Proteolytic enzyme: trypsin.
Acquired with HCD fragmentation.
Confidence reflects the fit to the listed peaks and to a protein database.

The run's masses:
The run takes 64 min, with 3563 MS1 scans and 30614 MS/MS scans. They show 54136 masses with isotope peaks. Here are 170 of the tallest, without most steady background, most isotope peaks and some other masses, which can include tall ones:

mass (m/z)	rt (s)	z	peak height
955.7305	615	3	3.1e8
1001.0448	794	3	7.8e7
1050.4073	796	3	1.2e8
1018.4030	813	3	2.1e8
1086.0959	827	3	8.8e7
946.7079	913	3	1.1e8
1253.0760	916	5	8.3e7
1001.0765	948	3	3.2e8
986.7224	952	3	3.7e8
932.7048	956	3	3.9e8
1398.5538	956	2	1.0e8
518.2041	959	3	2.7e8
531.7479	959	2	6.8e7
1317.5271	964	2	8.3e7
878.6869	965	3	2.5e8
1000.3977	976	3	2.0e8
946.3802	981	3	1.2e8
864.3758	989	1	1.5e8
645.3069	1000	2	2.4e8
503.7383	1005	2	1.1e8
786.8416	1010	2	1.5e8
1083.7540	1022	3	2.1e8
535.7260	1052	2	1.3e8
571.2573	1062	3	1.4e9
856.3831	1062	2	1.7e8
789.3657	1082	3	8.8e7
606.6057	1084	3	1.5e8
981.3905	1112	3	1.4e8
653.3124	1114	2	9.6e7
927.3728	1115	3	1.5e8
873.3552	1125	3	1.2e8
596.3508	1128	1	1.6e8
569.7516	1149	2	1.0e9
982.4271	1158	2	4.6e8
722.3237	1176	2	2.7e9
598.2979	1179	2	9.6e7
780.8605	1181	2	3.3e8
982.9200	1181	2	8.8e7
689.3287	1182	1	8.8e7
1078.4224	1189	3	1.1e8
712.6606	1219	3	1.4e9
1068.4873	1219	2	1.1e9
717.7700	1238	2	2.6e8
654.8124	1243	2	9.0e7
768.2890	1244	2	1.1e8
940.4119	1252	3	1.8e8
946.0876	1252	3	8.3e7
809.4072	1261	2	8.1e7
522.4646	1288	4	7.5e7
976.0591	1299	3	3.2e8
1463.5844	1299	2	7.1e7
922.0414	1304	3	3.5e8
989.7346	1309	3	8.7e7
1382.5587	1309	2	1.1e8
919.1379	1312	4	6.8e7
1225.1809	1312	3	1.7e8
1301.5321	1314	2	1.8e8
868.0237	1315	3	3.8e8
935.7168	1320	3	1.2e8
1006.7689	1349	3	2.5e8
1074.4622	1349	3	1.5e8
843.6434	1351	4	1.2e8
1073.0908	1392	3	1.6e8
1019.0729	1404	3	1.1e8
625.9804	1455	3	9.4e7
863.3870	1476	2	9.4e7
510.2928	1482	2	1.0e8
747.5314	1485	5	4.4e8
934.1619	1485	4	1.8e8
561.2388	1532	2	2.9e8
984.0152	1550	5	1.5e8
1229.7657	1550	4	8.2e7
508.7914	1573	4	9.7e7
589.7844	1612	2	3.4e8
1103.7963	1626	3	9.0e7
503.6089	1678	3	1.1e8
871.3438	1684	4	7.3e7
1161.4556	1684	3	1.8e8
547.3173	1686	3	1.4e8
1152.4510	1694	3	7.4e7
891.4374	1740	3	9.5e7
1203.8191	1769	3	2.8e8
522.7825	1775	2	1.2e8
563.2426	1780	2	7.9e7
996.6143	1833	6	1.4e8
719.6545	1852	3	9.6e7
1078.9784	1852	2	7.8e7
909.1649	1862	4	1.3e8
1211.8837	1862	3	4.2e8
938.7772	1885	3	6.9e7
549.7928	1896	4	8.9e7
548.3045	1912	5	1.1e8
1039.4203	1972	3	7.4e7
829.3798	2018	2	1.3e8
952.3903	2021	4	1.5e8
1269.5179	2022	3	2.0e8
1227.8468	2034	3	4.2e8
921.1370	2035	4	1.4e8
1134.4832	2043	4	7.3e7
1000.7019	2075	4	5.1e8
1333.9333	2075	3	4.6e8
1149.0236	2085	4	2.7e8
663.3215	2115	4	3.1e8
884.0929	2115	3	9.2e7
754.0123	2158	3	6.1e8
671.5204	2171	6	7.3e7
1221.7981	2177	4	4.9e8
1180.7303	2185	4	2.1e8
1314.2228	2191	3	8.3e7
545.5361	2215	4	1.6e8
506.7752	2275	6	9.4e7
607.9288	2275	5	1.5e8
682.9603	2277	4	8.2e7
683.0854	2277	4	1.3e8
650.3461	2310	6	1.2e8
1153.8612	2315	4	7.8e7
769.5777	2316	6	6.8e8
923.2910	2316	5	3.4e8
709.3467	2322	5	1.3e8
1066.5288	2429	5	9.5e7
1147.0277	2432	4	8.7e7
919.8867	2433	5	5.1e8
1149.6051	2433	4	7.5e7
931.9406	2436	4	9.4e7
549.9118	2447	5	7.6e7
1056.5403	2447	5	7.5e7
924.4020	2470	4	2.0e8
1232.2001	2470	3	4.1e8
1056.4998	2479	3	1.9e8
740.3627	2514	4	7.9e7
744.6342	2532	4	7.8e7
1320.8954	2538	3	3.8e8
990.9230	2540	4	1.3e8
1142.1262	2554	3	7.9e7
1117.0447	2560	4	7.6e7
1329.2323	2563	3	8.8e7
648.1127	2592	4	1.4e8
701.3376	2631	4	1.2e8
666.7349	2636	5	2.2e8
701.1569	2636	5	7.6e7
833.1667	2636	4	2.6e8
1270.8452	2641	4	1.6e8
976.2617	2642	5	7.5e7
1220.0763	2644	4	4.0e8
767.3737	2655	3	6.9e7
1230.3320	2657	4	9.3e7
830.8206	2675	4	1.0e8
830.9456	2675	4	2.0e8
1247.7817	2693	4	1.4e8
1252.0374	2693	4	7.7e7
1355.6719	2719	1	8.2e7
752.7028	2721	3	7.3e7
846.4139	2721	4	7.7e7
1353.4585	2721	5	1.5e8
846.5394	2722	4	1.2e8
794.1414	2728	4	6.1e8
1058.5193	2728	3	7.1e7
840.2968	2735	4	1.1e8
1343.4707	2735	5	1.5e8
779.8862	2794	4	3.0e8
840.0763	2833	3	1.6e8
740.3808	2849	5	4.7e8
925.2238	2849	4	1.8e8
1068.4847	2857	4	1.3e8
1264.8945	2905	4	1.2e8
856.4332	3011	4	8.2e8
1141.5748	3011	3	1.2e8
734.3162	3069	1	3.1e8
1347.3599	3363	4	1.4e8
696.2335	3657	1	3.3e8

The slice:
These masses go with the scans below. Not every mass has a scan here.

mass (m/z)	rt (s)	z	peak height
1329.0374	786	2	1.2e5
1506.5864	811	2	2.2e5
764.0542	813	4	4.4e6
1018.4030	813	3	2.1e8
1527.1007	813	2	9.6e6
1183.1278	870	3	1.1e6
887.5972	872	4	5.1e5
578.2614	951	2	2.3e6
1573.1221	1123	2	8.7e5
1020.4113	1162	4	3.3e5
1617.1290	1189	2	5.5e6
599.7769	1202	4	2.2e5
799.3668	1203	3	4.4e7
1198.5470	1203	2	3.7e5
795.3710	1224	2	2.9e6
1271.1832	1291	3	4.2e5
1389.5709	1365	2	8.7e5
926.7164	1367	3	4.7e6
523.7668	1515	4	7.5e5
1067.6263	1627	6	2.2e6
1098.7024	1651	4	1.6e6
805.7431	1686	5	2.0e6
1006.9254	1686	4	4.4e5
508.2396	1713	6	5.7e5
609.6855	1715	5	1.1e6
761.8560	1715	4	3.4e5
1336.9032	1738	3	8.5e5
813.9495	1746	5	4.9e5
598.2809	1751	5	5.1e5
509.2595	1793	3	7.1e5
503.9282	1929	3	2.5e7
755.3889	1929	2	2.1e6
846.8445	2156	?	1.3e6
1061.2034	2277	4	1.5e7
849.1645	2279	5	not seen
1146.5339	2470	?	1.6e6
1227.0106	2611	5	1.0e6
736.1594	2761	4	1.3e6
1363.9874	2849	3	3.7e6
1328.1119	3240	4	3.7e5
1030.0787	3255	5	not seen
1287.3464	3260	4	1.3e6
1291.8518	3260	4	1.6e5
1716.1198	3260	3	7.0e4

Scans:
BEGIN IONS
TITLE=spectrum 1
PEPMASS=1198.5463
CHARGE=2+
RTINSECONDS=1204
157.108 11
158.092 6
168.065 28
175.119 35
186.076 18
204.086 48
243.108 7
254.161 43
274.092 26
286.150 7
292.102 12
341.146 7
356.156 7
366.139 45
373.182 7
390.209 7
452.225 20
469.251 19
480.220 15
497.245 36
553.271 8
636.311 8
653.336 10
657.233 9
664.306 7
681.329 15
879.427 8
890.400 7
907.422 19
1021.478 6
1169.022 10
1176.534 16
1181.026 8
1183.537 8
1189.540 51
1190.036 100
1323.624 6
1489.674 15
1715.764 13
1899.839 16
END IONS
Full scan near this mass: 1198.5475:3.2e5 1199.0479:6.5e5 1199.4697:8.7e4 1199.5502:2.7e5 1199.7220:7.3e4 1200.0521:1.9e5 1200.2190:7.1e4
Proposed sequence: RPGGEPSPEGTTGQSYNQYSQR, fairly confident
Assignments: 157.108 y1-H2O; 158.092 y1-NH3; 175.119 y1; 243.108 internal NQ; 254.161 b2; 286.150 y2-NH3; 341.146 internal PGGE; 373.182 y3-NH3; 390.209 y3; 469.251 a5; 480.220 b5-NH3; 497.245 b5; 553.271 y4; 653.336 a7; 664.306 b7-NH3; 681.329 b7; 879.427 a9; 890.400 b9-NH3; 907.422 b9; 1189.540 precursor-H2O 2+; 1190.036 precursor-NH3 2+; 1489.674 y13; 1715.764 b17; 1899.839 y17

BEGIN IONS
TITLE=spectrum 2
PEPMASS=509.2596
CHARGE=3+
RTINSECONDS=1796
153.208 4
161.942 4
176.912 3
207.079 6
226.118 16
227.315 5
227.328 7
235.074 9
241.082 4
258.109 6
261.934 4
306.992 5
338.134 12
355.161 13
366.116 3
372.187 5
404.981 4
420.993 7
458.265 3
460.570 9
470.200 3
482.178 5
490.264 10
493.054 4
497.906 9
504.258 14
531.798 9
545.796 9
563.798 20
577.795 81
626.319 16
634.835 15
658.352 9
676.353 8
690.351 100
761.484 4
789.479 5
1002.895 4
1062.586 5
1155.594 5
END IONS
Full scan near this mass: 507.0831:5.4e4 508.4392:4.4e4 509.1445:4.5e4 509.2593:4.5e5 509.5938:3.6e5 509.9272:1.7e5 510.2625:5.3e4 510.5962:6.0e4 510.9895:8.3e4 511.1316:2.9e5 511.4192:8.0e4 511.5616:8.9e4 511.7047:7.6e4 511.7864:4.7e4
Proposed sequence: M[Oxidation]SMKIRPFFPQQ, fairly confident
Assignments: 207.079 a2; 226.118 internal PQ; 235.074 b2; 258.109 y2-NH3; 355.161 y3-NH3; 366.116 b3; 372.187 y3; 504.258 b8 2+; 577.795 b9 2+; 626.319 b10 2+; 690.351 b11 2+

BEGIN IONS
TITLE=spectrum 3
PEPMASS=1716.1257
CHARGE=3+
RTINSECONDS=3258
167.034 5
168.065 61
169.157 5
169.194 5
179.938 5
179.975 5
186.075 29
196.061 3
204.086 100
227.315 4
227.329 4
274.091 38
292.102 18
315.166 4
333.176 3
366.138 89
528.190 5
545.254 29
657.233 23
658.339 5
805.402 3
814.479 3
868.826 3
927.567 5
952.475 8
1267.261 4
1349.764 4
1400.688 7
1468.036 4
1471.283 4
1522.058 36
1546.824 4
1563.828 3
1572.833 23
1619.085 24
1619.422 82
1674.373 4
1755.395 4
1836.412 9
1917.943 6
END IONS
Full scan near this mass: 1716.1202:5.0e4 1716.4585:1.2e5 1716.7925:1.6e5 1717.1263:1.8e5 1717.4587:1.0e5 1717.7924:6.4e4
Proposed sequence: KLSSWVLLMKYLGN[Glycan:HexNAc4Hex5NeuAc2]ATAIFFLPDEGK, fairly confident
Assignments: 168.065 ox HexNAc-2H2O; 186.075 ox HexNAc-H2O; 204.086 ox HexNAc; 274.091 ox NeuAc-H2O; 292.102 ox NeuAc; 315.166 y3-H2O; 333.176 y3; 366.138 ox HexHexNAc; 528.190 ox Hex2HexNAc; 545.254 y5; 657.233 ox HexHexNAcNeuAc; 658.339 y6; 805.402 y7; 814.479 b7; 927.567 b8; 952.475 y8; 1349.764 b11; 1471.283 Y0 2+; 1572.833 Y1 2+; 1674.373 Y2 2+; 1755.395 Y3 2+; 1836.412 Y4 2+

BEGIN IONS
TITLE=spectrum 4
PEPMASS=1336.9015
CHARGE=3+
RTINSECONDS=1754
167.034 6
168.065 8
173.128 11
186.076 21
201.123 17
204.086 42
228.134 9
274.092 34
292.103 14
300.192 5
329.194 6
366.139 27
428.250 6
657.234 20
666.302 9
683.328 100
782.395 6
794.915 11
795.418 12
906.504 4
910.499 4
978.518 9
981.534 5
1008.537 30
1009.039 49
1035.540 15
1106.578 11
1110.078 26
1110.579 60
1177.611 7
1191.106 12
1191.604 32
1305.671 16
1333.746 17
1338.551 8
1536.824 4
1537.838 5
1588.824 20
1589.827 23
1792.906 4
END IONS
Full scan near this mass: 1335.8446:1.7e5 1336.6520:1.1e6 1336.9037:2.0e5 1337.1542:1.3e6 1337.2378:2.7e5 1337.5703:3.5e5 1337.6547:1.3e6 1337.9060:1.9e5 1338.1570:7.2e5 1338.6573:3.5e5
Proposed sequence: FEGNC[Carbamidomethyl]AEQDGSGWWMNKC[Carbamidomethyl]HAGHLNGVYYQGGTYSK, tentative
Assignments: no assignments

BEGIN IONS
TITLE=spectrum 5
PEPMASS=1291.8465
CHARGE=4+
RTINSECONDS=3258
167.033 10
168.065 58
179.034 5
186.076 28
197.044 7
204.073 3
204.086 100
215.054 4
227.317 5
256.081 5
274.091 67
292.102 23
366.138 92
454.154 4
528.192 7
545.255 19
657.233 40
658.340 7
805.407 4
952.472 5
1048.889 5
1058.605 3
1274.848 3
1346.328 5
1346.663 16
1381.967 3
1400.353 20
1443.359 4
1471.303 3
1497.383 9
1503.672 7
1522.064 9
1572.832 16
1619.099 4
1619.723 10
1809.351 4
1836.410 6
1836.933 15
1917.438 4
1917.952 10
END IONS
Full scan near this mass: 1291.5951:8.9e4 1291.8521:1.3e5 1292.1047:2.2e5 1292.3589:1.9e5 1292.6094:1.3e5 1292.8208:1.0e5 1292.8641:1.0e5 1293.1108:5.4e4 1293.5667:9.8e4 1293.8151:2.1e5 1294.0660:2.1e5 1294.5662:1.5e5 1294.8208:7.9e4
Proposed sequence: KLSSWVLLMKYLGNATAIFFLPDEGK carrying about 2223 Da of N-glycan of unsettled composition, fairly confident
Assignments: 168.065 ox HexNAc-2H2O; 186.076 ox HexNAc-H2O; 204.086 ox HexNAc; 366.138 ox HexHexNAc; 528.192 ox Hex2HexNAc; 545.255 y5; 658.340 y6; 805.407 y7; 952.472 y8; 1048.889 Y1 3+; 1058.605 b9; 1471.303 Y0 2+; 1572.832 Y1 2+; 1836.410 Y4 2+; 1917.438 Y5 2+; 1917.952 Y5 2+ isotope

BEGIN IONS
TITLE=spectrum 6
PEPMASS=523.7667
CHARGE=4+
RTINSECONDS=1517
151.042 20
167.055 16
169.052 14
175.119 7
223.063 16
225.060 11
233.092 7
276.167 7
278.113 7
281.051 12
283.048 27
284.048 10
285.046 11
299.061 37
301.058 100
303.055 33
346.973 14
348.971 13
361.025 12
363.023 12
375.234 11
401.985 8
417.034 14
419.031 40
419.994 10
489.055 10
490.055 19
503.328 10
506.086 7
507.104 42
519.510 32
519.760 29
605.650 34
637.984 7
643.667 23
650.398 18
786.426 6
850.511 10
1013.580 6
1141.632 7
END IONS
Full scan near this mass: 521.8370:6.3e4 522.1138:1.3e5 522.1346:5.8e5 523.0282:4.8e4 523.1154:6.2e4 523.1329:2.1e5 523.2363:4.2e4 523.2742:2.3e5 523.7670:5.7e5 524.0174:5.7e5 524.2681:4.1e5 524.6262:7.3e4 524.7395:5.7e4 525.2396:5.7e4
Proposed sequence: YNNENTSKQYSLFKVTR, confident
Assignments: 175.119 y1; 276.167 y2; 278.113 b2; 375.234 y3; 503.328 y4; 519.510 precursor-NH3 4+; 519.760 precursor-NH3 4+ isotope; 605.650 y15 3+; 643.667 y16 3+; 650.398 y5; 786.426 y13 2+; 850.511 y7; 1013.580 y8; 1141.632 y9

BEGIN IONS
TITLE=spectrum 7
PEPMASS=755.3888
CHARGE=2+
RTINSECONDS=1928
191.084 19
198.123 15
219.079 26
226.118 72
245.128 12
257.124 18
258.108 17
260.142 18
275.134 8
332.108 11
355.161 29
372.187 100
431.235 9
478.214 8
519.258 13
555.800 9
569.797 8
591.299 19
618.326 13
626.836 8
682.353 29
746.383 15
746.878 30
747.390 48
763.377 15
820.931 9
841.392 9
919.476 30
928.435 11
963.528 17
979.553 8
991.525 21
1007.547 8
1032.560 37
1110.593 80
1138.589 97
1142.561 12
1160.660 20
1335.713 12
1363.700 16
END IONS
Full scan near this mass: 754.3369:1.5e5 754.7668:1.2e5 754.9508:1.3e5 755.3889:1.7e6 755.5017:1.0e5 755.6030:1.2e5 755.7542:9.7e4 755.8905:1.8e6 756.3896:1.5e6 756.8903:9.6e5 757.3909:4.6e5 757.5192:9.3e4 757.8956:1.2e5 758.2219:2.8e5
Against scan 2, this peptide measures about 15.99 Da lighter. Shared peaks include scan 2's y3. Moved by the same mass, divided by the ion's charge: that scan's b2 to 219.079, b9 2+ to 569.797, b10 2+ to 618.326, b11 2+ to 682.353.
Proposed sequence: MSMKIRPFFPQQ, confident
Assignments: 191.084 a2; 198.123 internal PQ-CO; 219.079 b2; 226.118 internal PQ; 245.128 internal PF; 257.124 y2-H2O; 258.108 y2-NH3; 260.142 internal MK; 275.134 y2; 332.108 b3-H2O; 355.161 y3-NH3; 372.187 y3; 478.214 b4; 519.258 y4; 569.797 b9 2+; 591.299 b5; 618.326 b10 2+; 682.353 b11 2+; 746.383 precursor-H2O 2+; 746.878 precursor-NH3 2+; 763.377 y6; 919.476 y7; 963.528 a8; 991.525 b8; 1032.560 y8; 1110.593 a9; 1138.589 b9; 1160.660 y9; 1363.700 b11

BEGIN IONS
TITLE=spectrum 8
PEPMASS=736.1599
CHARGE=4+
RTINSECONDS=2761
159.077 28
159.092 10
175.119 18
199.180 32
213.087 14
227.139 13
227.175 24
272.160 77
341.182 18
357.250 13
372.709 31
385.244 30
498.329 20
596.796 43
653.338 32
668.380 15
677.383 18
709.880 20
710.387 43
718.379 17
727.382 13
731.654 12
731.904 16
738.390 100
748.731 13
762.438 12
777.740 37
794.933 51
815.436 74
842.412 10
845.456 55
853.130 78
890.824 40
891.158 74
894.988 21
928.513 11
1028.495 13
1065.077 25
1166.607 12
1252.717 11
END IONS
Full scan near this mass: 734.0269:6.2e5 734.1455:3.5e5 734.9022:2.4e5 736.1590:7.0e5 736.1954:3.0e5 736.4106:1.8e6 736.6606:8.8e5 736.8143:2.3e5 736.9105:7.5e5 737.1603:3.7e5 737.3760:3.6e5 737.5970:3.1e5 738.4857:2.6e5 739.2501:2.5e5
Proposed sequence: TGLLLLSDPDKVTIGLLFWDGRGEGLR, confident
Assignments: 159.077 b2; 159.092 imm W; 175.119 y1; 199.180 internal LL-CO; 213.087 internal DP; 227.175 internal LL; 272.160 b3; 341.182 internal PDK; 357.250 a4; 372.709 y7 2+; 385.244 b4; 498.329 b5; 596.796 y10 2+; 653.338 y11 2+; 668.380 b13-H2O 2+; 677.383 b13 2+; 709.880 y12 2+; 710.387 y19 3+; 727.382 y7-NH3; 731.654 precursor-H2O 4+; 731.904 precursor-NH3 4+; 738.390 y13 2+; 748.731 y20 3+; 762.438 b15 2+; 777.740 y21 3+; 794.933 y14 2+; 815.436 y22 3+; 842.412 y8-NH3; 845.456 y15 2+; 853.130 y23 3+; 890.824 y24 3+; 891.158 y24 3+ isotope; 894.988 y16 2+; 928.513 y25 3+; 1028.495 y9-NH3; 1065.077 y19 2+; 1252.717 b12

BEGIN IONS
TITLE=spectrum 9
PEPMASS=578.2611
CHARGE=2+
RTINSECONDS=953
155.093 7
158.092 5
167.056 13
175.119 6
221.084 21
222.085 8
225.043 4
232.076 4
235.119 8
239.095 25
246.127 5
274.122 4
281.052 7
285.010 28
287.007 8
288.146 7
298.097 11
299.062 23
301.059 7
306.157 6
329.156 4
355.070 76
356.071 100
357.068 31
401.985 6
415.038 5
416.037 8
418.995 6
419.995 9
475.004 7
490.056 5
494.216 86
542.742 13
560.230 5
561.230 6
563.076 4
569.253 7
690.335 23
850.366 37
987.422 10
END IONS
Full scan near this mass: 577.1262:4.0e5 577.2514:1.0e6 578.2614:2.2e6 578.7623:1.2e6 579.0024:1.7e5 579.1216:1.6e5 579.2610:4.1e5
Proposed sequence: APHC[Carbamidomethyl]IC[Carbamidomethyl]ANGR, confident
Assignments: 158.092 y1-NH3; 175.119 y1; 288.146 b3-H2O; 306.157 b3; 329.156 y3-NH3; 494.216 y8 2+; 542.742 y9 2+; 560.230 y5-NH3; 569.253 precursor-H2O 2+; 690.335 y6; 850.366 y7; 987.422 y8

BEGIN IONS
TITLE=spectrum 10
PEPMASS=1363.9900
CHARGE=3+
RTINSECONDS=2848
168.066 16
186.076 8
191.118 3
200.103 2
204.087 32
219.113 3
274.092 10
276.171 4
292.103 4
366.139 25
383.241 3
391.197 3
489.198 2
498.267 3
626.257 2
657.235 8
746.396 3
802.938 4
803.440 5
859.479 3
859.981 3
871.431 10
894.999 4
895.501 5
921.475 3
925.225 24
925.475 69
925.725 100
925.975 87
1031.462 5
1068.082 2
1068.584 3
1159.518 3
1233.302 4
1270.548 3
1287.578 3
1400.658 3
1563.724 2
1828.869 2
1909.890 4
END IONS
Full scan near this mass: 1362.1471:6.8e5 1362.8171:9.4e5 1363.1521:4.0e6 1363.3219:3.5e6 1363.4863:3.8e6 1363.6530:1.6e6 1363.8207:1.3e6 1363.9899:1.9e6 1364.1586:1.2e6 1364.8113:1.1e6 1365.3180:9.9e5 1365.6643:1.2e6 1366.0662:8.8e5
Proposed sequence: not identified

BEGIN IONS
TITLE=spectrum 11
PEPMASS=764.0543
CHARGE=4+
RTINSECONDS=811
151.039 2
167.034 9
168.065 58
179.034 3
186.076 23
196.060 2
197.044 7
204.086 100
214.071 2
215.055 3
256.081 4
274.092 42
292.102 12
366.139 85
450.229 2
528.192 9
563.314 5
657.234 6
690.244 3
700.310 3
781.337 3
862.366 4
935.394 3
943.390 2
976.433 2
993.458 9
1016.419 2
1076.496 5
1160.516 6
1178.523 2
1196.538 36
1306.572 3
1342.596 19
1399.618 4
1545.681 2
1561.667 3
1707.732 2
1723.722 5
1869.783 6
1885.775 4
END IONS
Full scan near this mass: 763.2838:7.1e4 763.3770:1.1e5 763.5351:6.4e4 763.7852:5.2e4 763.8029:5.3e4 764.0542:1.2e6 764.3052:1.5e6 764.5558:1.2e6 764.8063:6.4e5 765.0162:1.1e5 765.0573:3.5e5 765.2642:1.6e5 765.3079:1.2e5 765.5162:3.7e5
Proposed sequence: N[Glycan:HexNAc4Hex5Fuc1NeuAc1]NSDISSTR, fairly confident
Assignments: 168.065 ox HexNAc-2H2O; 186.076 ox HexNAc-H2O; 204.086 ox HexNAc; 274.092 ox NeuAc-H2O; 292.102 ox NeuAc; 366.139 ox HexHexNAc; 450.229 y4; 528.192 ox Hex2HexNAc; 563.314 y5; 657.234 ox HexHexNAcNeuAc; 700.310 Y2 2+; 781.337 Y3 2+; 862.366 Y4 2+; 943.390 Y5 2+; 993.458 Y0; 1196.538 Y1; 1342.596 Y1+Fuc; 1399.618 Y2; 1545.681 Y2+Fuc; 1561.667 Y3; 1723.722 Y4; 1885.775 Y5

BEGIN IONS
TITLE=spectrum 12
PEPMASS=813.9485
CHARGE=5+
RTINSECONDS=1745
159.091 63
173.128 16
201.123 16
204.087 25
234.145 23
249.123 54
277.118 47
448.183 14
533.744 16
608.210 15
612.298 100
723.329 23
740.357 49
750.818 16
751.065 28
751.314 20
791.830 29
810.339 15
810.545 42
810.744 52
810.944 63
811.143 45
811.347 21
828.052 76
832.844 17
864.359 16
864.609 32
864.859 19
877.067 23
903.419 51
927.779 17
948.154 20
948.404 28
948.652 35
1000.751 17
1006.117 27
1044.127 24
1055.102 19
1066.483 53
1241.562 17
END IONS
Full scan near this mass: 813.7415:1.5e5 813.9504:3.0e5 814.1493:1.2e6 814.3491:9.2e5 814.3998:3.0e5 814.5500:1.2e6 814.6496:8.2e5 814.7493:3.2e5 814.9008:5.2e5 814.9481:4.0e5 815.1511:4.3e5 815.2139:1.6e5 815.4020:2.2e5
Proposed sequence: FEGNC[Carbamidomethyl]AEQDGSGWWMNKC[Carbamidomethyl]HAGH[Carbamidomethyl]LNGVYYQGGTYSK, doubtful; alternatively FEGNC[Carbamidomethyl]AEQDGSGWWMNKC[Carbamidomethyl]H[Carbamidomethyl]AGHLNGVYYQGGTYSK, doubtful; alternatively FEGNC[Carbamidomethyl]AEQDGSGWWMNK[Carbamidomethyl]C[Carbamidomethyl]HAGHLNGVYYQGGTYSK, doubtful
Assignments (best match): 159.091 imm W; 234.145 y2; 249.123 a2; 277.118 b2; 448.183 b4; 533.744 y9 2+; 608.210 b5; 612.298 y6; 723.329 y7-NH3; 740.357 y7; 810.339 precursor-H2O 5+; 810.545 precursor-NH3 5+; 810.744 precursor-NH3 5+ isotope; 810.944 precursor-NH3 5+ 2nd isotope; 811.143 precursor-NH3 5+ 3rd isotope; 903.419 y8; 1000.751 b26 3+; 1044.127 y27 3+; 1055.102 b27 3+; 1066.483 y9

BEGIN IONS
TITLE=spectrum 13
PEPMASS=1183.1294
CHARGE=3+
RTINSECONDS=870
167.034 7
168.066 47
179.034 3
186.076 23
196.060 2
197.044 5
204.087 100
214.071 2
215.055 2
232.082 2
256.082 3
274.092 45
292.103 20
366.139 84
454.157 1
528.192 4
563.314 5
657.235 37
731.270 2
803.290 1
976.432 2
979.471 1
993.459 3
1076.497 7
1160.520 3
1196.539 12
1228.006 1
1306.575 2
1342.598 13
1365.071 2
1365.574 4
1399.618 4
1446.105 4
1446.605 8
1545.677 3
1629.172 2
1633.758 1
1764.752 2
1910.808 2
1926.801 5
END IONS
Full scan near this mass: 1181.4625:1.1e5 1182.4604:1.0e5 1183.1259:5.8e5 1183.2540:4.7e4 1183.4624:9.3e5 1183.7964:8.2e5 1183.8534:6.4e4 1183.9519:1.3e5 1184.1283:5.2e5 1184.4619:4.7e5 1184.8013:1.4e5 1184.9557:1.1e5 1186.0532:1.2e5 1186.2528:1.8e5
Proposed sequence: no peptide assigned

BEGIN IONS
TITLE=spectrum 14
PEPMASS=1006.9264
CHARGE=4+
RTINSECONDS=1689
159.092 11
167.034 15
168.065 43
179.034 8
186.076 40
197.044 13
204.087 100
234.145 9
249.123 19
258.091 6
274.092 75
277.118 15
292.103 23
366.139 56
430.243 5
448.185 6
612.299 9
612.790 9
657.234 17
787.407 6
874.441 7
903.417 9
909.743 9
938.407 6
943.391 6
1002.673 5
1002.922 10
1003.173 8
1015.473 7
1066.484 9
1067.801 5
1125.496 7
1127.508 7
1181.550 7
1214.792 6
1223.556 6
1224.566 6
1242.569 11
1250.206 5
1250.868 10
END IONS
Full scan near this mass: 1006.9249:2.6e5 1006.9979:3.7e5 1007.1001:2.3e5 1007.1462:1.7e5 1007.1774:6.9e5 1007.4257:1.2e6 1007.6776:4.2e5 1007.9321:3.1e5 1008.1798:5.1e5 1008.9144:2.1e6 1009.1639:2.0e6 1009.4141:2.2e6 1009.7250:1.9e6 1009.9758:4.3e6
Proposed sequence: FEGNC[Carbamidomethyl]AEQDGSGWWM[Oxidation]NKC[Carbamidomethyl]HAGHLNGVYYQGGTYSK, tentative
Assignments: 159.092 imm W; 234.145 y2; 249.123 a2; 277.118 b2; 448.185 b4; 612.299 y6; 903.417 y8; 1002.673 precursor-NH3 4+; 1002.922 precursor-NH3 4+ isotope; 1003.173 precursor-NH3 4+ 2nd isotope; 1066.484 y9; 1127.508 y20 2+; 1250.206 y33 3+

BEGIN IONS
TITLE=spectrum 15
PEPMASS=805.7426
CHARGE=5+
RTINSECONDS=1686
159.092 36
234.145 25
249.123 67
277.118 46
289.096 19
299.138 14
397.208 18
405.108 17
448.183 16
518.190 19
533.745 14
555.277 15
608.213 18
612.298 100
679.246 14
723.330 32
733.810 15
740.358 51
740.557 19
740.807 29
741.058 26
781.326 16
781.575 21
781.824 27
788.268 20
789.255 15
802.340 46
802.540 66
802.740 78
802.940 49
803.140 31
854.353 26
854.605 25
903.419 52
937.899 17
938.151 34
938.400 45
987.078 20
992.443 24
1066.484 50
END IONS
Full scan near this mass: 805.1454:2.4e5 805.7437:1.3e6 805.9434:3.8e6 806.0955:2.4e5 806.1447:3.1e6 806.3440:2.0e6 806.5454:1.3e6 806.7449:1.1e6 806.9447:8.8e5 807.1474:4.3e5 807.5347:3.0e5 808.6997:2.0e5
Proposed sequence: FEGNC[Carbamidomethyl]AEQDGSGWWM[Oxidation]NKC[Carbamidomethyl]HAGHLNGVYYQGGTYSK, fairly confident
Assignments: 159.092 imm W; 234.145 y2; 249.123 a2; 277.118 b2; 397.208 y3; 448.183 b4; 533.745 y9 2+; 555.277 y5; 608.213 b5; 612.298 y6; 679.246 b6; 723.330 y7-NH3; 740.358 y7; 802.340 precursor-NH3 5+; 802.540 precursor-NH3 5+ isotope; 802.740 precursor-NH3 5+ 2nd isotope; 802.940 precursor-NH3 5+ 3rd isotope; 903.419 y8; 987.078 b26 3+; 1066.484 y9

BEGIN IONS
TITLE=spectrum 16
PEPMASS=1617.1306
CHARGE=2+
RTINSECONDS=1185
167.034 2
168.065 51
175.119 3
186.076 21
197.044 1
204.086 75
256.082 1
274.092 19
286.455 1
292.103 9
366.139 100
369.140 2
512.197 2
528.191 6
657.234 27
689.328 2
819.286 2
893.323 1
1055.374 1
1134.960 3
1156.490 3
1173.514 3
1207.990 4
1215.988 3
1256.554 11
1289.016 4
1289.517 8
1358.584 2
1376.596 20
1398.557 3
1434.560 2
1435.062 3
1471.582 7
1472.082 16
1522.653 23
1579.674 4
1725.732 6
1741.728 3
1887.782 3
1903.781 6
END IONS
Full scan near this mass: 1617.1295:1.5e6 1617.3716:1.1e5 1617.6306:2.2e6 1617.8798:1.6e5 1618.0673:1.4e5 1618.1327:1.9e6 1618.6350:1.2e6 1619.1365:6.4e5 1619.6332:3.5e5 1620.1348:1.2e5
Proposed sequence: none found

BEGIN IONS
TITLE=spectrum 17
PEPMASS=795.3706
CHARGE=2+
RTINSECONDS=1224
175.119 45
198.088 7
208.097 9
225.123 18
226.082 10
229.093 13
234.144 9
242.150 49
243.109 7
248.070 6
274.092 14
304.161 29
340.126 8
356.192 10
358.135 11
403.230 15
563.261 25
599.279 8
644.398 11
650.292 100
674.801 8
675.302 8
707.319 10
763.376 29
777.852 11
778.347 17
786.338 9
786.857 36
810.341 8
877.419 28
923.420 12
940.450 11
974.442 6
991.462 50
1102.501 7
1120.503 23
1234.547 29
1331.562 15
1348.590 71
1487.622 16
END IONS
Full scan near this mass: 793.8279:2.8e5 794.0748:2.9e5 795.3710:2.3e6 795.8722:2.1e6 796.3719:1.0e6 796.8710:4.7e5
Proposed sequence: LQNNENNISC[Carbamidomethyl]VER, confident
Assignments: 175.119 y1; 225.123 b2-NH3; 229.093 internal NN; 242.150 b2; 243.109 internal QN; 248.070 internal SC[Carbamidomethyl]; 304.161 y2; 340.126 internal NNE-H2O; 356.192 b3; 358.135 internal NNE; 403.230 y3; 563.261 y4; 599.279 b5; 650.292 y5; 674.801 y11 2+; 675.302 y11 2+ isotope; 763.376 y6; 786.857 precursor-NH3 2+; 810.341 b7-NH3; 877.419 y7; 923.420 b8-NH3; 940.450 b8; 974.442 y8-NH3; 991.462 y8; 1102.501 y9-H2O; 1120.503 y9; 1234.547 y10; 1331.562 y11-NH3; 1348.590 y11

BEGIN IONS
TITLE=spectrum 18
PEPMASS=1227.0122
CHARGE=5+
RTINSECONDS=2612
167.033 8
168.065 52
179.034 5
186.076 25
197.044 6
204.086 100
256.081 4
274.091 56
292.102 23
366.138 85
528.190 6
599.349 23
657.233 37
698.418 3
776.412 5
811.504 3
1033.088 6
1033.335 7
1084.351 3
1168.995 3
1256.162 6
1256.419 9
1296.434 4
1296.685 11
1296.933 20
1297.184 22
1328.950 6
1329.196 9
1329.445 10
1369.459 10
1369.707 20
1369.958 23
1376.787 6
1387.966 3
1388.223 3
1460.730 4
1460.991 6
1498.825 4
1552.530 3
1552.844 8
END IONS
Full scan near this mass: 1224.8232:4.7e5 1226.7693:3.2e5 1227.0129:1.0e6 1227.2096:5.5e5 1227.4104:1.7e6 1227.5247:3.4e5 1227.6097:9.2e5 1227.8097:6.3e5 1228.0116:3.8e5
Proposed sequence: unknown

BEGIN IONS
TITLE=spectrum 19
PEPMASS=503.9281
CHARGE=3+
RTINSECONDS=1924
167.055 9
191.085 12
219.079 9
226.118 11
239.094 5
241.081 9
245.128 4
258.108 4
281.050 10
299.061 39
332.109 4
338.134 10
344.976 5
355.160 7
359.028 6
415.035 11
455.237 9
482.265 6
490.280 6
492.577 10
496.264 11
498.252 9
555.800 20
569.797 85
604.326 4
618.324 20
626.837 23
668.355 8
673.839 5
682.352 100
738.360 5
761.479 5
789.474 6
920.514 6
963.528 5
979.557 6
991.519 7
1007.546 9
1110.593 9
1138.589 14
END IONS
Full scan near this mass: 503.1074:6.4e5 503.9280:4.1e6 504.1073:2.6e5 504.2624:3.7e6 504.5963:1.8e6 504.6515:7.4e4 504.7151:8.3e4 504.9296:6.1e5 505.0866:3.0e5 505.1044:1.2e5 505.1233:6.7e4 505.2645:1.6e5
The same neutral mass as scan 7, at another charge and at about the same time. Shared peaks include that scan's b2, b8, b9, b9 2+, b10 2+ and b11 2+.
Proposed sequence: MSMKIRPFFPQQ, fairly confident
Assignments: 191.085 a2; 219.079 b2; 226.118 internal PQ; 245.128 internal PF; 258.108 y2-NH3; 332.109 b3-H2O; 355.160 y3-NH3; 496.264 b8 2+; 498.252 precursor-NH3 3+; 569.797 b9 2+; 618.324 b10 2+; 673.839 b11-NH3 2+; 682.352 b11 2+; 963.528 a8; 991.519 b8; 1110.593 a9; 1138.589 b9

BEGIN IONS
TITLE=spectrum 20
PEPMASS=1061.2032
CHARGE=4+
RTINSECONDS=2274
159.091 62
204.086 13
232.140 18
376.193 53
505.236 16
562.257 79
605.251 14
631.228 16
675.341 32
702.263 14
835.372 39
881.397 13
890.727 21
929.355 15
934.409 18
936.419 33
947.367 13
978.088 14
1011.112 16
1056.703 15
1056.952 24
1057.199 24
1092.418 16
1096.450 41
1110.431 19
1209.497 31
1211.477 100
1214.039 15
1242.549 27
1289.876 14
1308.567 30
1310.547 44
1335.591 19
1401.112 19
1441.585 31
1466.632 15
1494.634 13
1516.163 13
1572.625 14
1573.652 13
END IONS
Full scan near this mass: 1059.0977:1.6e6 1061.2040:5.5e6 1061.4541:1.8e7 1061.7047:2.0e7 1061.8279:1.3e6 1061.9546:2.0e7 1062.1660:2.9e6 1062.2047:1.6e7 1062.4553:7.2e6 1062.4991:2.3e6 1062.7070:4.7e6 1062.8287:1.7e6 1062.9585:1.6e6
Proposed sequence: C[Carbamidomethyl]FDHAAGTSYVVGETWEKPYQGWMMVDC[Carbamidomethyl]TC[Carbamidomethyl]LGEGSGR, confident
Assignments: 159.091 imm W; 232.140 y2; 376.193 y4; 505.236 y5; 562.257 y6; 605.251 b11 2+; 631.228 b5; 675.341 y7; 702.263 b6; 835.372 y8; 890.727 b23 3+; 929.355 b9-H2O; 934.409 b24 3+; 936.419 y9; 947.367 b9; 978.088 b25 3+; 1011.112 b26 3+; 1056.703 precursor-H2O 4+; 1056.952 precursor-NH3 4+; 1057.199 precursor-NH3 4+ isotope; 1092.418 b10-H2O; 1096.450 y10; 1110.431 b10; 1209.497 b11; 1211.477 y11; 1214.039 b21 2+; 1242.549 b22 2+; 1308.567 b12; 1310.547 y12; 1335.591 b23 2+; 1401.112 b24 2+; 1441.585 y13; 1466.632 b25 2+; 1494.634 b14; 1516.163 b26 2+; 1572.625 y14

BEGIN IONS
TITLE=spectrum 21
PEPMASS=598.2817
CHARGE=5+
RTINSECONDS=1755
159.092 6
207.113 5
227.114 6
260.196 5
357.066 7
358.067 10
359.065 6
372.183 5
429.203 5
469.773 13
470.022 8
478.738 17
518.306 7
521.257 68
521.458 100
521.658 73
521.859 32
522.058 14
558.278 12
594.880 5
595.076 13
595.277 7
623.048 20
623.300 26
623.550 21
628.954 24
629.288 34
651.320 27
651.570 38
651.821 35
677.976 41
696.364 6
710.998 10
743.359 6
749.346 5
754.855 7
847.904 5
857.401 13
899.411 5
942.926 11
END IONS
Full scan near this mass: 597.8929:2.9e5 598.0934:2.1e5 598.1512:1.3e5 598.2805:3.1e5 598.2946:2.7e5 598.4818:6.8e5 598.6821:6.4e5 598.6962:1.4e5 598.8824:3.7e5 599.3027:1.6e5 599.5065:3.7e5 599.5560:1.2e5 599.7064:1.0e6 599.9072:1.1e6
Proposed sequence: SRWQQGNVFSCSVMHEALHNHYTQK, fairly confident
Assignments: 159.092 imm W; 227.114 b2-NH3; 372.183 b6 2+; 429.203 b7 2+; 478.738 b8 2+; 558.278 b4; 594.880 precursor-NH3 5+; 595.076 precursor-NH3 5+ isotope; 595.277 precursor-NH3 5+ 2nd isotope; 628.954 y16 3+; 629.288 y16 3+ isotope; 677.976 y17 3+; 710.998 y18 3+; 743.359 b6; 754.855 y12 2+; 847.904 y14 2+; 857.401 b7; 899.411 y15 2+; 942.926 y16 2+

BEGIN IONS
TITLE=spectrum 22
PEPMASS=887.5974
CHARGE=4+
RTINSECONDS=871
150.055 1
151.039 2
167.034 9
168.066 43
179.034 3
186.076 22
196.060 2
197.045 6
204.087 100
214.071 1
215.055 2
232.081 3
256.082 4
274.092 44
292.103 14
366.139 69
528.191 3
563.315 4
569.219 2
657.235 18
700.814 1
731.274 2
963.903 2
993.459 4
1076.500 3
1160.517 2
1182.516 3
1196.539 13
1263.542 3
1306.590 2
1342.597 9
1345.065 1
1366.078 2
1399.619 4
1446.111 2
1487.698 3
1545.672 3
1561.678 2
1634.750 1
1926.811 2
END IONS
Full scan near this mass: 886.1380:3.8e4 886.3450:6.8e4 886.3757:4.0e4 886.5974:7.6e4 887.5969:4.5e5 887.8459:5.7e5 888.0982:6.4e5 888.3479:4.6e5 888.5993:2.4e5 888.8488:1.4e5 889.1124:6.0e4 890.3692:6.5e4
Proposed sequence: not identified

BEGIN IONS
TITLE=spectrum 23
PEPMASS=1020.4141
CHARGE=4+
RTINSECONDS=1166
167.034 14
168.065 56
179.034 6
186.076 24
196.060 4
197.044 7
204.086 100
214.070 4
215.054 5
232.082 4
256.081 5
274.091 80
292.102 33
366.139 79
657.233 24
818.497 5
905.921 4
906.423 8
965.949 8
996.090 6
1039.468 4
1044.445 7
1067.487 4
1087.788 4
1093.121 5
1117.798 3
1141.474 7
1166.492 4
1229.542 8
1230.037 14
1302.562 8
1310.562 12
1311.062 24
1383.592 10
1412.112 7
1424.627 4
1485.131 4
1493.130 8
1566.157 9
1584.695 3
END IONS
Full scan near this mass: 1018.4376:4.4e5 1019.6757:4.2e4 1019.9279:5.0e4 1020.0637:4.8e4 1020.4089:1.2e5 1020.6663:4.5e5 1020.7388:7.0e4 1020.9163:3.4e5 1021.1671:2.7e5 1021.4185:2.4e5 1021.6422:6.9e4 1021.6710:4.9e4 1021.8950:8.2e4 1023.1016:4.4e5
Proposed sequence: unknown

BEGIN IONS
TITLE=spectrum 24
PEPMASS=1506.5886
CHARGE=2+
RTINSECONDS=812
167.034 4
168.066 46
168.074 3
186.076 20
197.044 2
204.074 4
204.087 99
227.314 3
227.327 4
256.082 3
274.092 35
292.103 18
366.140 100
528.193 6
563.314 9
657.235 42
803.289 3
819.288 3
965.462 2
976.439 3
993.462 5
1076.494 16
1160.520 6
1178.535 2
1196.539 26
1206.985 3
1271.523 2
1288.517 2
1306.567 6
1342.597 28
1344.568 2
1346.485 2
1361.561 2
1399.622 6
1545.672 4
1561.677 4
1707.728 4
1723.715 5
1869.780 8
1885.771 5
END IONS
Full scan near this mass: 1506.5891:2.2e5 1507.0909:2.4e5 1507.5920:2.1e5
Proposed sequence: no peptide assigned

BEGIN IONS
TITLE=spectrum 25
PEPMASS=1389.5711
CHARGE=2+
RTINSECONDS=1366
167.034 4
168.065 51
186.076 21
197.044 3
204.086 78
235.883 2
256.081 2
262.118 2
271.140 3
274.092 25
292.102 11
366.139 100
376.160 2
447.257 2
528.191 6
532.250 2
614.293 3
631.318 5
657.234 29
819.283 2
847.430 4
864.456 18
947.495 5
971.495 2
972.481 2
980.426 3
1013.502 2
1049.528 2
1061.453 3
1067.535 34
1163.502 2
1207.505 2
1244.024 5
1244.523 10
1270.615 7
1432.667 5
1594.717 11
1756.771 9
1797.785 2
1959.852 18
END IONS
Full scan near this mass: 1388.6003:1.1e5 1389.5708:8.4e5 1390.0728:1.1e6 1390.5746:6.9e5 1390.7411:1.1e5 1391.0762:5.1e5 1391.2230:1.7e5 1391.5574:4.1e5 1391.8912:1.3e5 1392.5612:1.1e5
Proposed sequence: GVNFN[Glycan:HexNAc4Hex5NeuAc1]VSK, fairly confident
Assignments: 168.065 ox HexNAc-2H2O; 186.076 ox HexNAc-H2O; 204.086 ox HexNAc; 262.118 internal NF; 271.140 b3; 274.092 ox NeuAc-H2O; 292.102 ox NeuAc; 366.139 ox HexHexNAc; 376.160 internal NFN; 447.257 y4; 528.191 ox Hex2HexNAc; 532.250 b5; 614.293 b6-NH3; 631.318 b6; 657.234 ox HexHexNAcNeuAc; 864.456 Y0; 1067.535 Y1; 1270.615 Y2; 1432.667 Y3; 1594.717 Y4; 1756.771 Y5

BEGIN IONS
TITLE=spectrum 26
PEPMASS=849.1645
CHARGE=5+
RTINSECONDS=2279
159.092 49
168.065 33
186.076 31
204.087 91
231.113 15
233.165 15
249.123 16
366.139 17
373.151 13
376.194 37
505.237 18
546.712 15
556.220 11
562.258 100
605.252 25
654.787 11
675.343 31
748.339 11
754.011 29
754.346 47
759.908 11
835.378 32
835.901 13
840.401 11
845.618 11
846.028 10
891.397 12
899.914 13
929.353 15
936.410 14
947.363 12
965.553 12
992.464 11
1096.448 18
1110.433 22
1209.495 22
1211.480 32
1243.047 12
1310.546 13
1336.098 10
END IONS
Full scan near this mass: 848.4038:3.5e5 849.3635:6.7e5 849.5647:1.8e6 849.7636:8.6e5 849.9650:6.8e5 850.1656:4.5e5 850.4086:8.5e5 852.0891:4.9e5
Same neutral mass as scan 20, at another charge and at about the same time. Recurring here: scan 20's y5, y6, y7, y8, y9, y10, y11 and y12.
Proposed sequence: C[Carbamidomethyl]FDHAAGTSYVVGETWEKPYQGWMMVDC[Carbamidomethyl]TC[Carbamidomethyl]LGEGSGR, fairly confident
Assignments: 159.092 imm W; 376.194 y4; 505.237 y5; 546.712 b10-H2O 2+; 562.258 y6; 605.252 b11 2+; 654.787 b12 2+; 675.343 y7; 835.378 y8; 929.353 b9-H2O; 936.410 y9; 947.363 b9; 1096.448 y10; 1110.433 b10; 1209.495 b11; 1211.480 y11; 1310.546 y12

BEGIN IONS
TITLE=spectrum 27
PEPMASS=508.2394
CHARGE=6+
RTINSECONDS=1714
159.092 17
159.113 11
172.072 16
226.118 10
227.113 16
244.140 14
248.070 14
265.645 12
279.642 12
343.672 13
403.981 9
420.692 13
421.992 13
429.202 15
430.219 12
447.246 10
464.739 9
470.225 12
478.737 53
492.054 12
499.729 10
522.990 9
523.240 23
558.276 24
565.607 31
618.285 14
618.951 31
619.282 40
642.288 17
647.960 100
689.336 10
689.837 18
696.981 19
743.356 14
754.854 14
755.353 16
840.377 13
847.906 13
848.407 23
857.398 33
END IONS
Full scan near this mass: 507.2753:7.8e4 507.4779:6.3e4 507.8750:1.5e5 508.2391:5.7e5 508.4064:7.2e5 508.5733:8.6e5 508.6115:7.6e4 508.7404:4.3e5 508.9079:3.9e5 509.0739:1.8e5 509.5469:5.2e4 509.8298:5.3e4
Against scan 21, the neutral mass is about 57.02 Da heavier. Shared peaks include that scan's b4, b6, b7, b7 2+, b8 2+, y12 2+ and y14 2+. Shifted by that mass, divided by the ion's charge: that scan's y16 3+ to 647.960, y17 3+ to 696.981.
Proposed sequence: SRWQQGNVFSC[Carbamidomethyl]SVMHEALHNHYTQK, confident
Assignments: 159.092 imm W; 172.072 internal GN; 226.118 y5 3+; 227.113 b2-NH3; 244.140 b2; 248.070 internal SC[Carbamidomethyl]; 279.642 b4 2+; 343.672 b5 2+; 420.692 b7-NH3 2+; 429.202 b7 2+; 430.219 b3; 470.225 b8-NH3 2+; 478.737 b8 2+; 558.276 b4; 565.607 y14 3+; 618.951 y15 3+; 619.282 y15 3+ isotope; 647.960 y16 3+; 689.336 y11 2+; 696.981 y17 3+; 743.356 b6; 754.854 y12 2+; 755.353 y12 2+ isotope; 840.377 b7-NH3; 847.906 y14 2+; 848.407 y14 2+ isotope; 857.398 b7

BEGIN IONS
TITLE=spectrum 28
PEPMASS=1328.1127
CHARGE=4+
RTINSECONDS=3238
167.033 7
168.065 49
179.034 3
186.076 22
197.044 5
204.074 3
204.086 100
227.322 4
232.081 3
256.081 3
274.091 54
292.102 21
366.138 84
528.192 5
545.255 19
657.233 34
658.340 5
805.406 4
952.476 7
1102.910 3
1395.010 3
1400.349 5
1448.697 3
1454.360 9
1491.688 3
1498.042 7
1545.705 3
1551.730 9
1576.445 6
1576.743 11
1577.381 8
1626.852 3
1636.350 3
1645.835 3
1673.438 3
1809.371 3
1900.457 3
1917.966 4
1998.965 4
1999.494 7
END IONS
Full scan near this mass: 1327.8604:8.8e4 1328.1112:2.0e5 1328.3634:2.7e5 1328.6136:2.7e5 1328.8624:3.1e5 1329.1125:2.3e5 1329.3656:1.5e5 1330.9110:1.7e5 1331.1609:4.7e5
Proposed sequence: unidentified

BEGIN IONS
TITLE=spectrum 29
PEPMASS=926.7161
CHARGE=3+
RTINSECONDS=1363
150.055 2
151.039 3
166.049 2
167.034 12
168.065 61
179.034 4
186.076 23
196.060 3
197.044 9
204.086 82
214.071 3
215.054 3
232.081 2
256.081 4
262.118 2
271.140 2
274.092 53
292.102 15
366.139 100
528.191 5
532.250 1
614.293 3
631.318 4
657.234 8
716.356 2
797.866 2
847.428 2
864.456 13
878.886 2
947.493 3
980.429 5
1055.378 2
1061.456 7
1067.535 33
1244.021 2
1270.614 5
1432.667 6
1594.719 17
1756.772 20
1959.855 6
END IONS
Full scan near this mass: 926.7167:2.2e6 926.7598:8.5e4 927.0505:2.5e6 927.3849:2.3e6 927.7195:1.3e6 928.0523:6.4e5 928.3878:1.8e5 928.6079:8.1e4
Proposed sequence: GVNFN[Glycan:HexNAc4Hex5NeuAc1]VSK, fairly confident
Assignments: 168.065 ox HexNAc-2H2O; 186.076 ox HexNAc-H2O; 204.086 ox HexNAc; 262.118 internal NF; 271.140 b3; 274.092 ox NeuAc-H2O; 292.102 ox NeuAc; 366.139 ox HexHexNAc; 528.191 ox Hex2HexNAc; 532.250 b5; 614.293 b6-NH3; 631.318 b6; 657.234 ox HexHexNAcNeuAc; 797.866 Y4 2+; 864.456 Y0; 878.886 Y5 2+; 1067.535 Y1; 1270.614 Y2; 1432.667 Y3; 1594.719 Y4; 1756.772 Y5

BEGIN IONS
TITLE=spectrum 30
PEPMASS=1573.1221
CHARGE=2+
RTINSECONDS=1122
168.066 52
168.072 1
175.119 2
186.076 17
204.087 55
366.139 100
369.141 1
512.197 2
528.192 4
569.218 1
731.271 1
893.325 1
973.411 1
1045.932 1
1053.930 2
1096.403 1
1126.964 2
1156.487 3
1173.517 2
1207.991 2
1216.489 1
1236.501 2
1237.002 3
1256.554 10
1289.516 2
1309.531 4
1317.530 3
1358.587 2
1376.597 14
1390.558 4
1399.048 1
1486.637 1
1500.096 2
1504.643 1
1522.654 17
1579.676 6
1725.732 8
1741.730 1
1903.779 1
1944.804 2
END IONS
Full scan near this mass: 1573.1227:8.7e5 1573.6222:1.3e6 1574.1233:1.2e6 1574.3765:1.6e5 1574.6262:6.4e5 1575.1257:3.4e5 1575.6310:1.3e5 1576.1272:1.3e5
Proposed sequence: no reliable match

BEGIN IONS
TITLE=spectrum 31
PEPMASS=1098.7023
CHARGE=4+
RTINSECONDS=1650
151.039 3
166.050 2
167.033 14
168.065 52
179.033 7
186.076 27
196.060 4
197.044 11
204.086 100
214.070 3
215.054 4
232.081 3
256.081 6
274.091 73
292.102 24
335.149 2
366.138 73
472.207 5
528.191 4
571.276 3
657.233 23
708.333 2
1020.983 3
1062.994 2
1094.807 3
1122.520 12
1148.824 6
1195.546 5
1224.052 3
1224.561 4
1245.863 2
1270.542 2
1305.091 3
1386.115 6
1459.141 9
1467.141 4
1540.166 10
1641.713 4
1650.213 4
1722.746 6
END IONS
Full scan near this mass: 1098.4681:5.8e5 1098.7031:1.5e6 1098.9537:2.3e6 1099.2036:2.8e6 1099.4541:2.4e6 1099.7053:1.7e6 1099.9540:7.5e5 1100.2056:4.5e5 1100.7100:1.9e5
Proposed sequence: LSDLSIN[Glycan:HexNAc4Hex5Fuc1NeuAc2]STEC[Carbamidomethyl]LHVHC[Carbamidomethyl]R, fairly confident
Assignments: 168.065 ox HexNAc-2H2O; 186.076 ox HexNAc-H2O; 204.086 ox HexNAc; 274.091 ox NeuAc-H2O; 292.102 ox NeuAc; 335.149 y2; 366.138 ox HexHexNAc; 472.207 y3; 528.191 ox Hex2HexNAc; 571.276 y4; 657.233 ox HexHexNAcNeuAc; 708.333 y5; 1020.983 Y0 2+; 1122.520 Y1 2+; 1195.546 Y1+Fuc 2+; 1224.052 Y2 2+; 1224.561 Y2 2+ isotope; 1305.091 Y3 2+; 1386.115 Y4 2+; 1467.141 Y5 2+

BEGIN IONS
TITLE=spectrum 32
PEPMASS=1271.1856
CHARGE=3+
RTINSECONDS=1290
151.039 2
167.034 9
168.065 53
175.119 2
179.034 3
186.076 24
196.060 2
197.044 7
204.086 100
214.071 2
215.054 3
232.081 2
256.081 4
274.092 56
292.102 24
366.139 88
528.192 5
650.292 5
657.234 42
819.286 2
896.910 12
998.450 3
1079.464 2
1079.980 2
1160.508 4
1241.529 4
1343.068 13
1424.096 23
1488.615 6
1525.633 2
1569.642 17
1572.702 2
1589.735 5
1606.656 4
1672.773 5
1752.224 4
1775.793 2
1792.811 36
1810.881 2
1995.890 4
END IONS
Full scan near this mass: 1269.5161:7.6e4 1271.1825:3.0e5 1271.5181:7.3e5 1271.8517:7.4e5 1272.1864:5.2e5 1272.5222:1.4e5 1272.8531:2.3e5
Proposed sequence: not identified

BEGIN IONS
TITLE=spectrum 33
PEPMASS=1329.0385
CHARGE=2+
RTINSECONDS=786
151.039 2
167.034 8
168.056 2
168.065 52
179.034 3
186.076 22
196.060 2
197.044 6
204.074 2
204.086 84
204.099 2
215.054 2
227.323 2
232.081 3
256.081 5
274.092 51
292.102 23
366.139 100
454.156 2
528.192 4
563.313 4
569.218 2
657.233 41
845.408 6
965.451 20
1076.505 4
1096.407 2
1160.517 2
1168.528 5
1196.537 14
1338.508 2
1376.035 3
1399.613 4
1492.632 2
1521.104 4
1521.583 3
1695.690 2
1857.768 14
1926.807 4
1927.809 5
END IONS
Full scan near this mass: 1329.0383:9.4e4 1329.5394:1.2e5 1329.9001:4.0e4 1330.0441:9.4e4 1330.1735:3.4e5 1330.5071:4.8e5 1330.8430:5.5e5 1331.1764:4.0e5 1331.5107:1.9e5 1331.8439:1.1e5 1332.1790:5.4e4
Proposed sequence: unassigned

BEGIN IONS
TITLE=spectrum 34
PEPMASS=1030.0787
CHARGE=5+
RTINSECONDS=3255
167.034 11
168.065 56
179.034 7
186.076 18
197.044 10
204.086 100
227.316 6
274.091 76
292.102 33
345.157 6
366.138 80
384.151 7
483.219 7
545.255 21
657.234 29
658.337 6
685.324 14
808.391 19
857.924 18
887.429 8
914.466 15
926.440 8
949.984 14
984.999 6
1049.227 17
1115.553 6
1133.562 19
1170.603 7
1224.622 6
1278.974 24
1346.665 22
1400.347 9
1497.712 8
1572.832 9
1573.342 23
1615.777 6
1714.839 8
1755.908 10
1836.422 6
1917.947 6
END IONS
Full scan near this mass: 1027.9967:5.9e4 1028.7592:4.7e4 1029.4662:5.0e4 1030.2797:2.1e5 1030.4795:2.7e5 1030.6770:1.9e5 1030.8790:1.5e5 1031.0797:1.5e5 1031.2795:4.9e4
Proposed sequence: no confident match

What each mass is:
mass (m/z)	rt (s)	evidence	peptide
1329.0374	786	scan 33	unassigned
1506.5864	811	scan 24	unassigned
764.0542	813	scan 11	N[Glycan:HexNAc4Hex5Fuc1NeuAc1]NSDISSTR
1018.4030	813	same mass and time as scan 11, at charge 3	N[Glycan:HexNAc4Hex5Fuc1NeuAc1]NSDISSTR
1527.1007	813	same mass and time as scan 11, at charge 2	N[Glycan:HexNAc4Hex5Fuc1NeuAc1]NSDISSTR
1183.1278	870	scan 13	unassigned
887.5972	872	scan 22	unassigned
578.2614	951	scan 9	APHC[Carbamidomethyl]IC[Carbamidomethyl]ANGR
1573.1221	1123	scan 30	unassigned
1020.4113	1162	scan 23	unassigned
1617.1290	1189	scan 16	unassigned
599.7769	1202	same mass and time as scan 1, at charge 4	RPGGEPSPEGTTGQSYNQYSQR
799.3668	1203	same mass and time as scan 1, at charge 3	RPGGEPSPEGTTGQSYNQYSQR
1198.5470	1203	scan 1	RPGGEPSPEGTTGQSYNQYSQR
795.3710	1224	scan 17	LQNNENNISC[Carbamidomethyl]VER
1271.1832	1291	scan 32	unassigned
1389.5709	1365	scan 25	GVNFN[Glycan:HexNAc4Hex5NeuAc1]VSK
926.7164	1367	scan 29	GVNFN[Glycan:HexNAc4Hex5NeuAc1]VSK
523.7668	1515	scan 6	YNNENTSKQYSLFKVTR
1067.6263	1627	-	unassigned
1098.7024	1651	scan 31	LSDLSIN[Glycan:HexNAc4Hex5Fuc1NeuAc2]STEC[Carbamidomethyl]LHVHC[Carbamidomethyl]R
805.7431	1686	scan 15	FEGNC[Carbamidomethyl]AEQDGSGWWM[Oxidation]NKC[Carbamidomethyl]HAGHLNGVYYQGGTYSK
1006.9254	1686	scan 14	FEGNC[Carbamidomethyl]AEQDGSGWWM[Oxidation]NKC[Carbamidomethyl]HAGHLNGVYYQGGTYSK (uncertain)
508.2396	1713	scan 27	SRWQQGNVFSC[Carbamidomethyl]SVMHEALHNHYTQK
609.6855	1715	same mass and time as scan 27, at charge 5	SRWQQGNVFSC[Carbamidomethyl]SVMHEALHNHYTQK
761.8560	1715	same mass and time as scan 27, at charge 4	SRWQQGNVFSC[Carbamidomethyl]SVMHEALHNHYTQK
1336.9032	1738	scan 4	FEGNC[Carbamidomethyl]AEQDGSGWWMNKC[Carbamidomethyl]HAGHLNGVYYQGGTYSK (uncertain)
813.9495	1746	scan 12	FEGNC[Carbamidomethyl]AEQDGSGWWMNKC[Carbamidomethyl]HAGH[Carbamidomethyl]LNGVYYQGGTYSK (only a guess)
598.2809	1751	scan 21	SRWQQGNVFSCSVMHEALHNHYTQK
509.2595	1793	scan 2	M[Oxidation]SMKIRPFFPQQ
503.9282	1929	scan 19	MSMKIRPFFPQQ
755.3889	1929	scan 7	MSMKIRPFFPQQ
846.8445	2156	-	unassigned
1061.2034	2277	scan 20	C[Carbamidomethyl]FDHAAGTSYVVGETWEKPYQGWMMVDC[Carbamidomethyl]TC[Carbamidomethyl]LGEGSGR
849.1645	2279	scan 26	C[Carbamidomethyl]FDHAAGTSYVVGETWEKPYQGWMMVDC[Carbamidomethyl]TC[Carbamidomethyl]LGEGSGR
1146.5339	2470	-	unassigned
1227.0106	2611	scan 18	unassigned
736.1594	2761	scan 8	TGLLLLSDPDKVTIGLLFWDGRGEGLR
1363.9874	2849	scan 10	unassigned
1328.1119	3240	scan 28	unassigned
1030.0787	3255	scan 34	unassigned
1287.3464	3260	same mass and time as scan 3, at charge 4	KLSSWVLLMKYLGN[Glycan:HexNAc4Hex5NeuAc2]ATAIFFLPDEGK
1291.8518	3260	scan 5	KLSSWVLLMKYLGNATAIFFLPDEGK with an N-glycan of about 2223 Da, composition not settled
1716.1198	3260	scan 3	KLSSWVLLMKYLGN[Glycan:HexNAc4Hex5NeuAc2]ATAIFFLPDEGK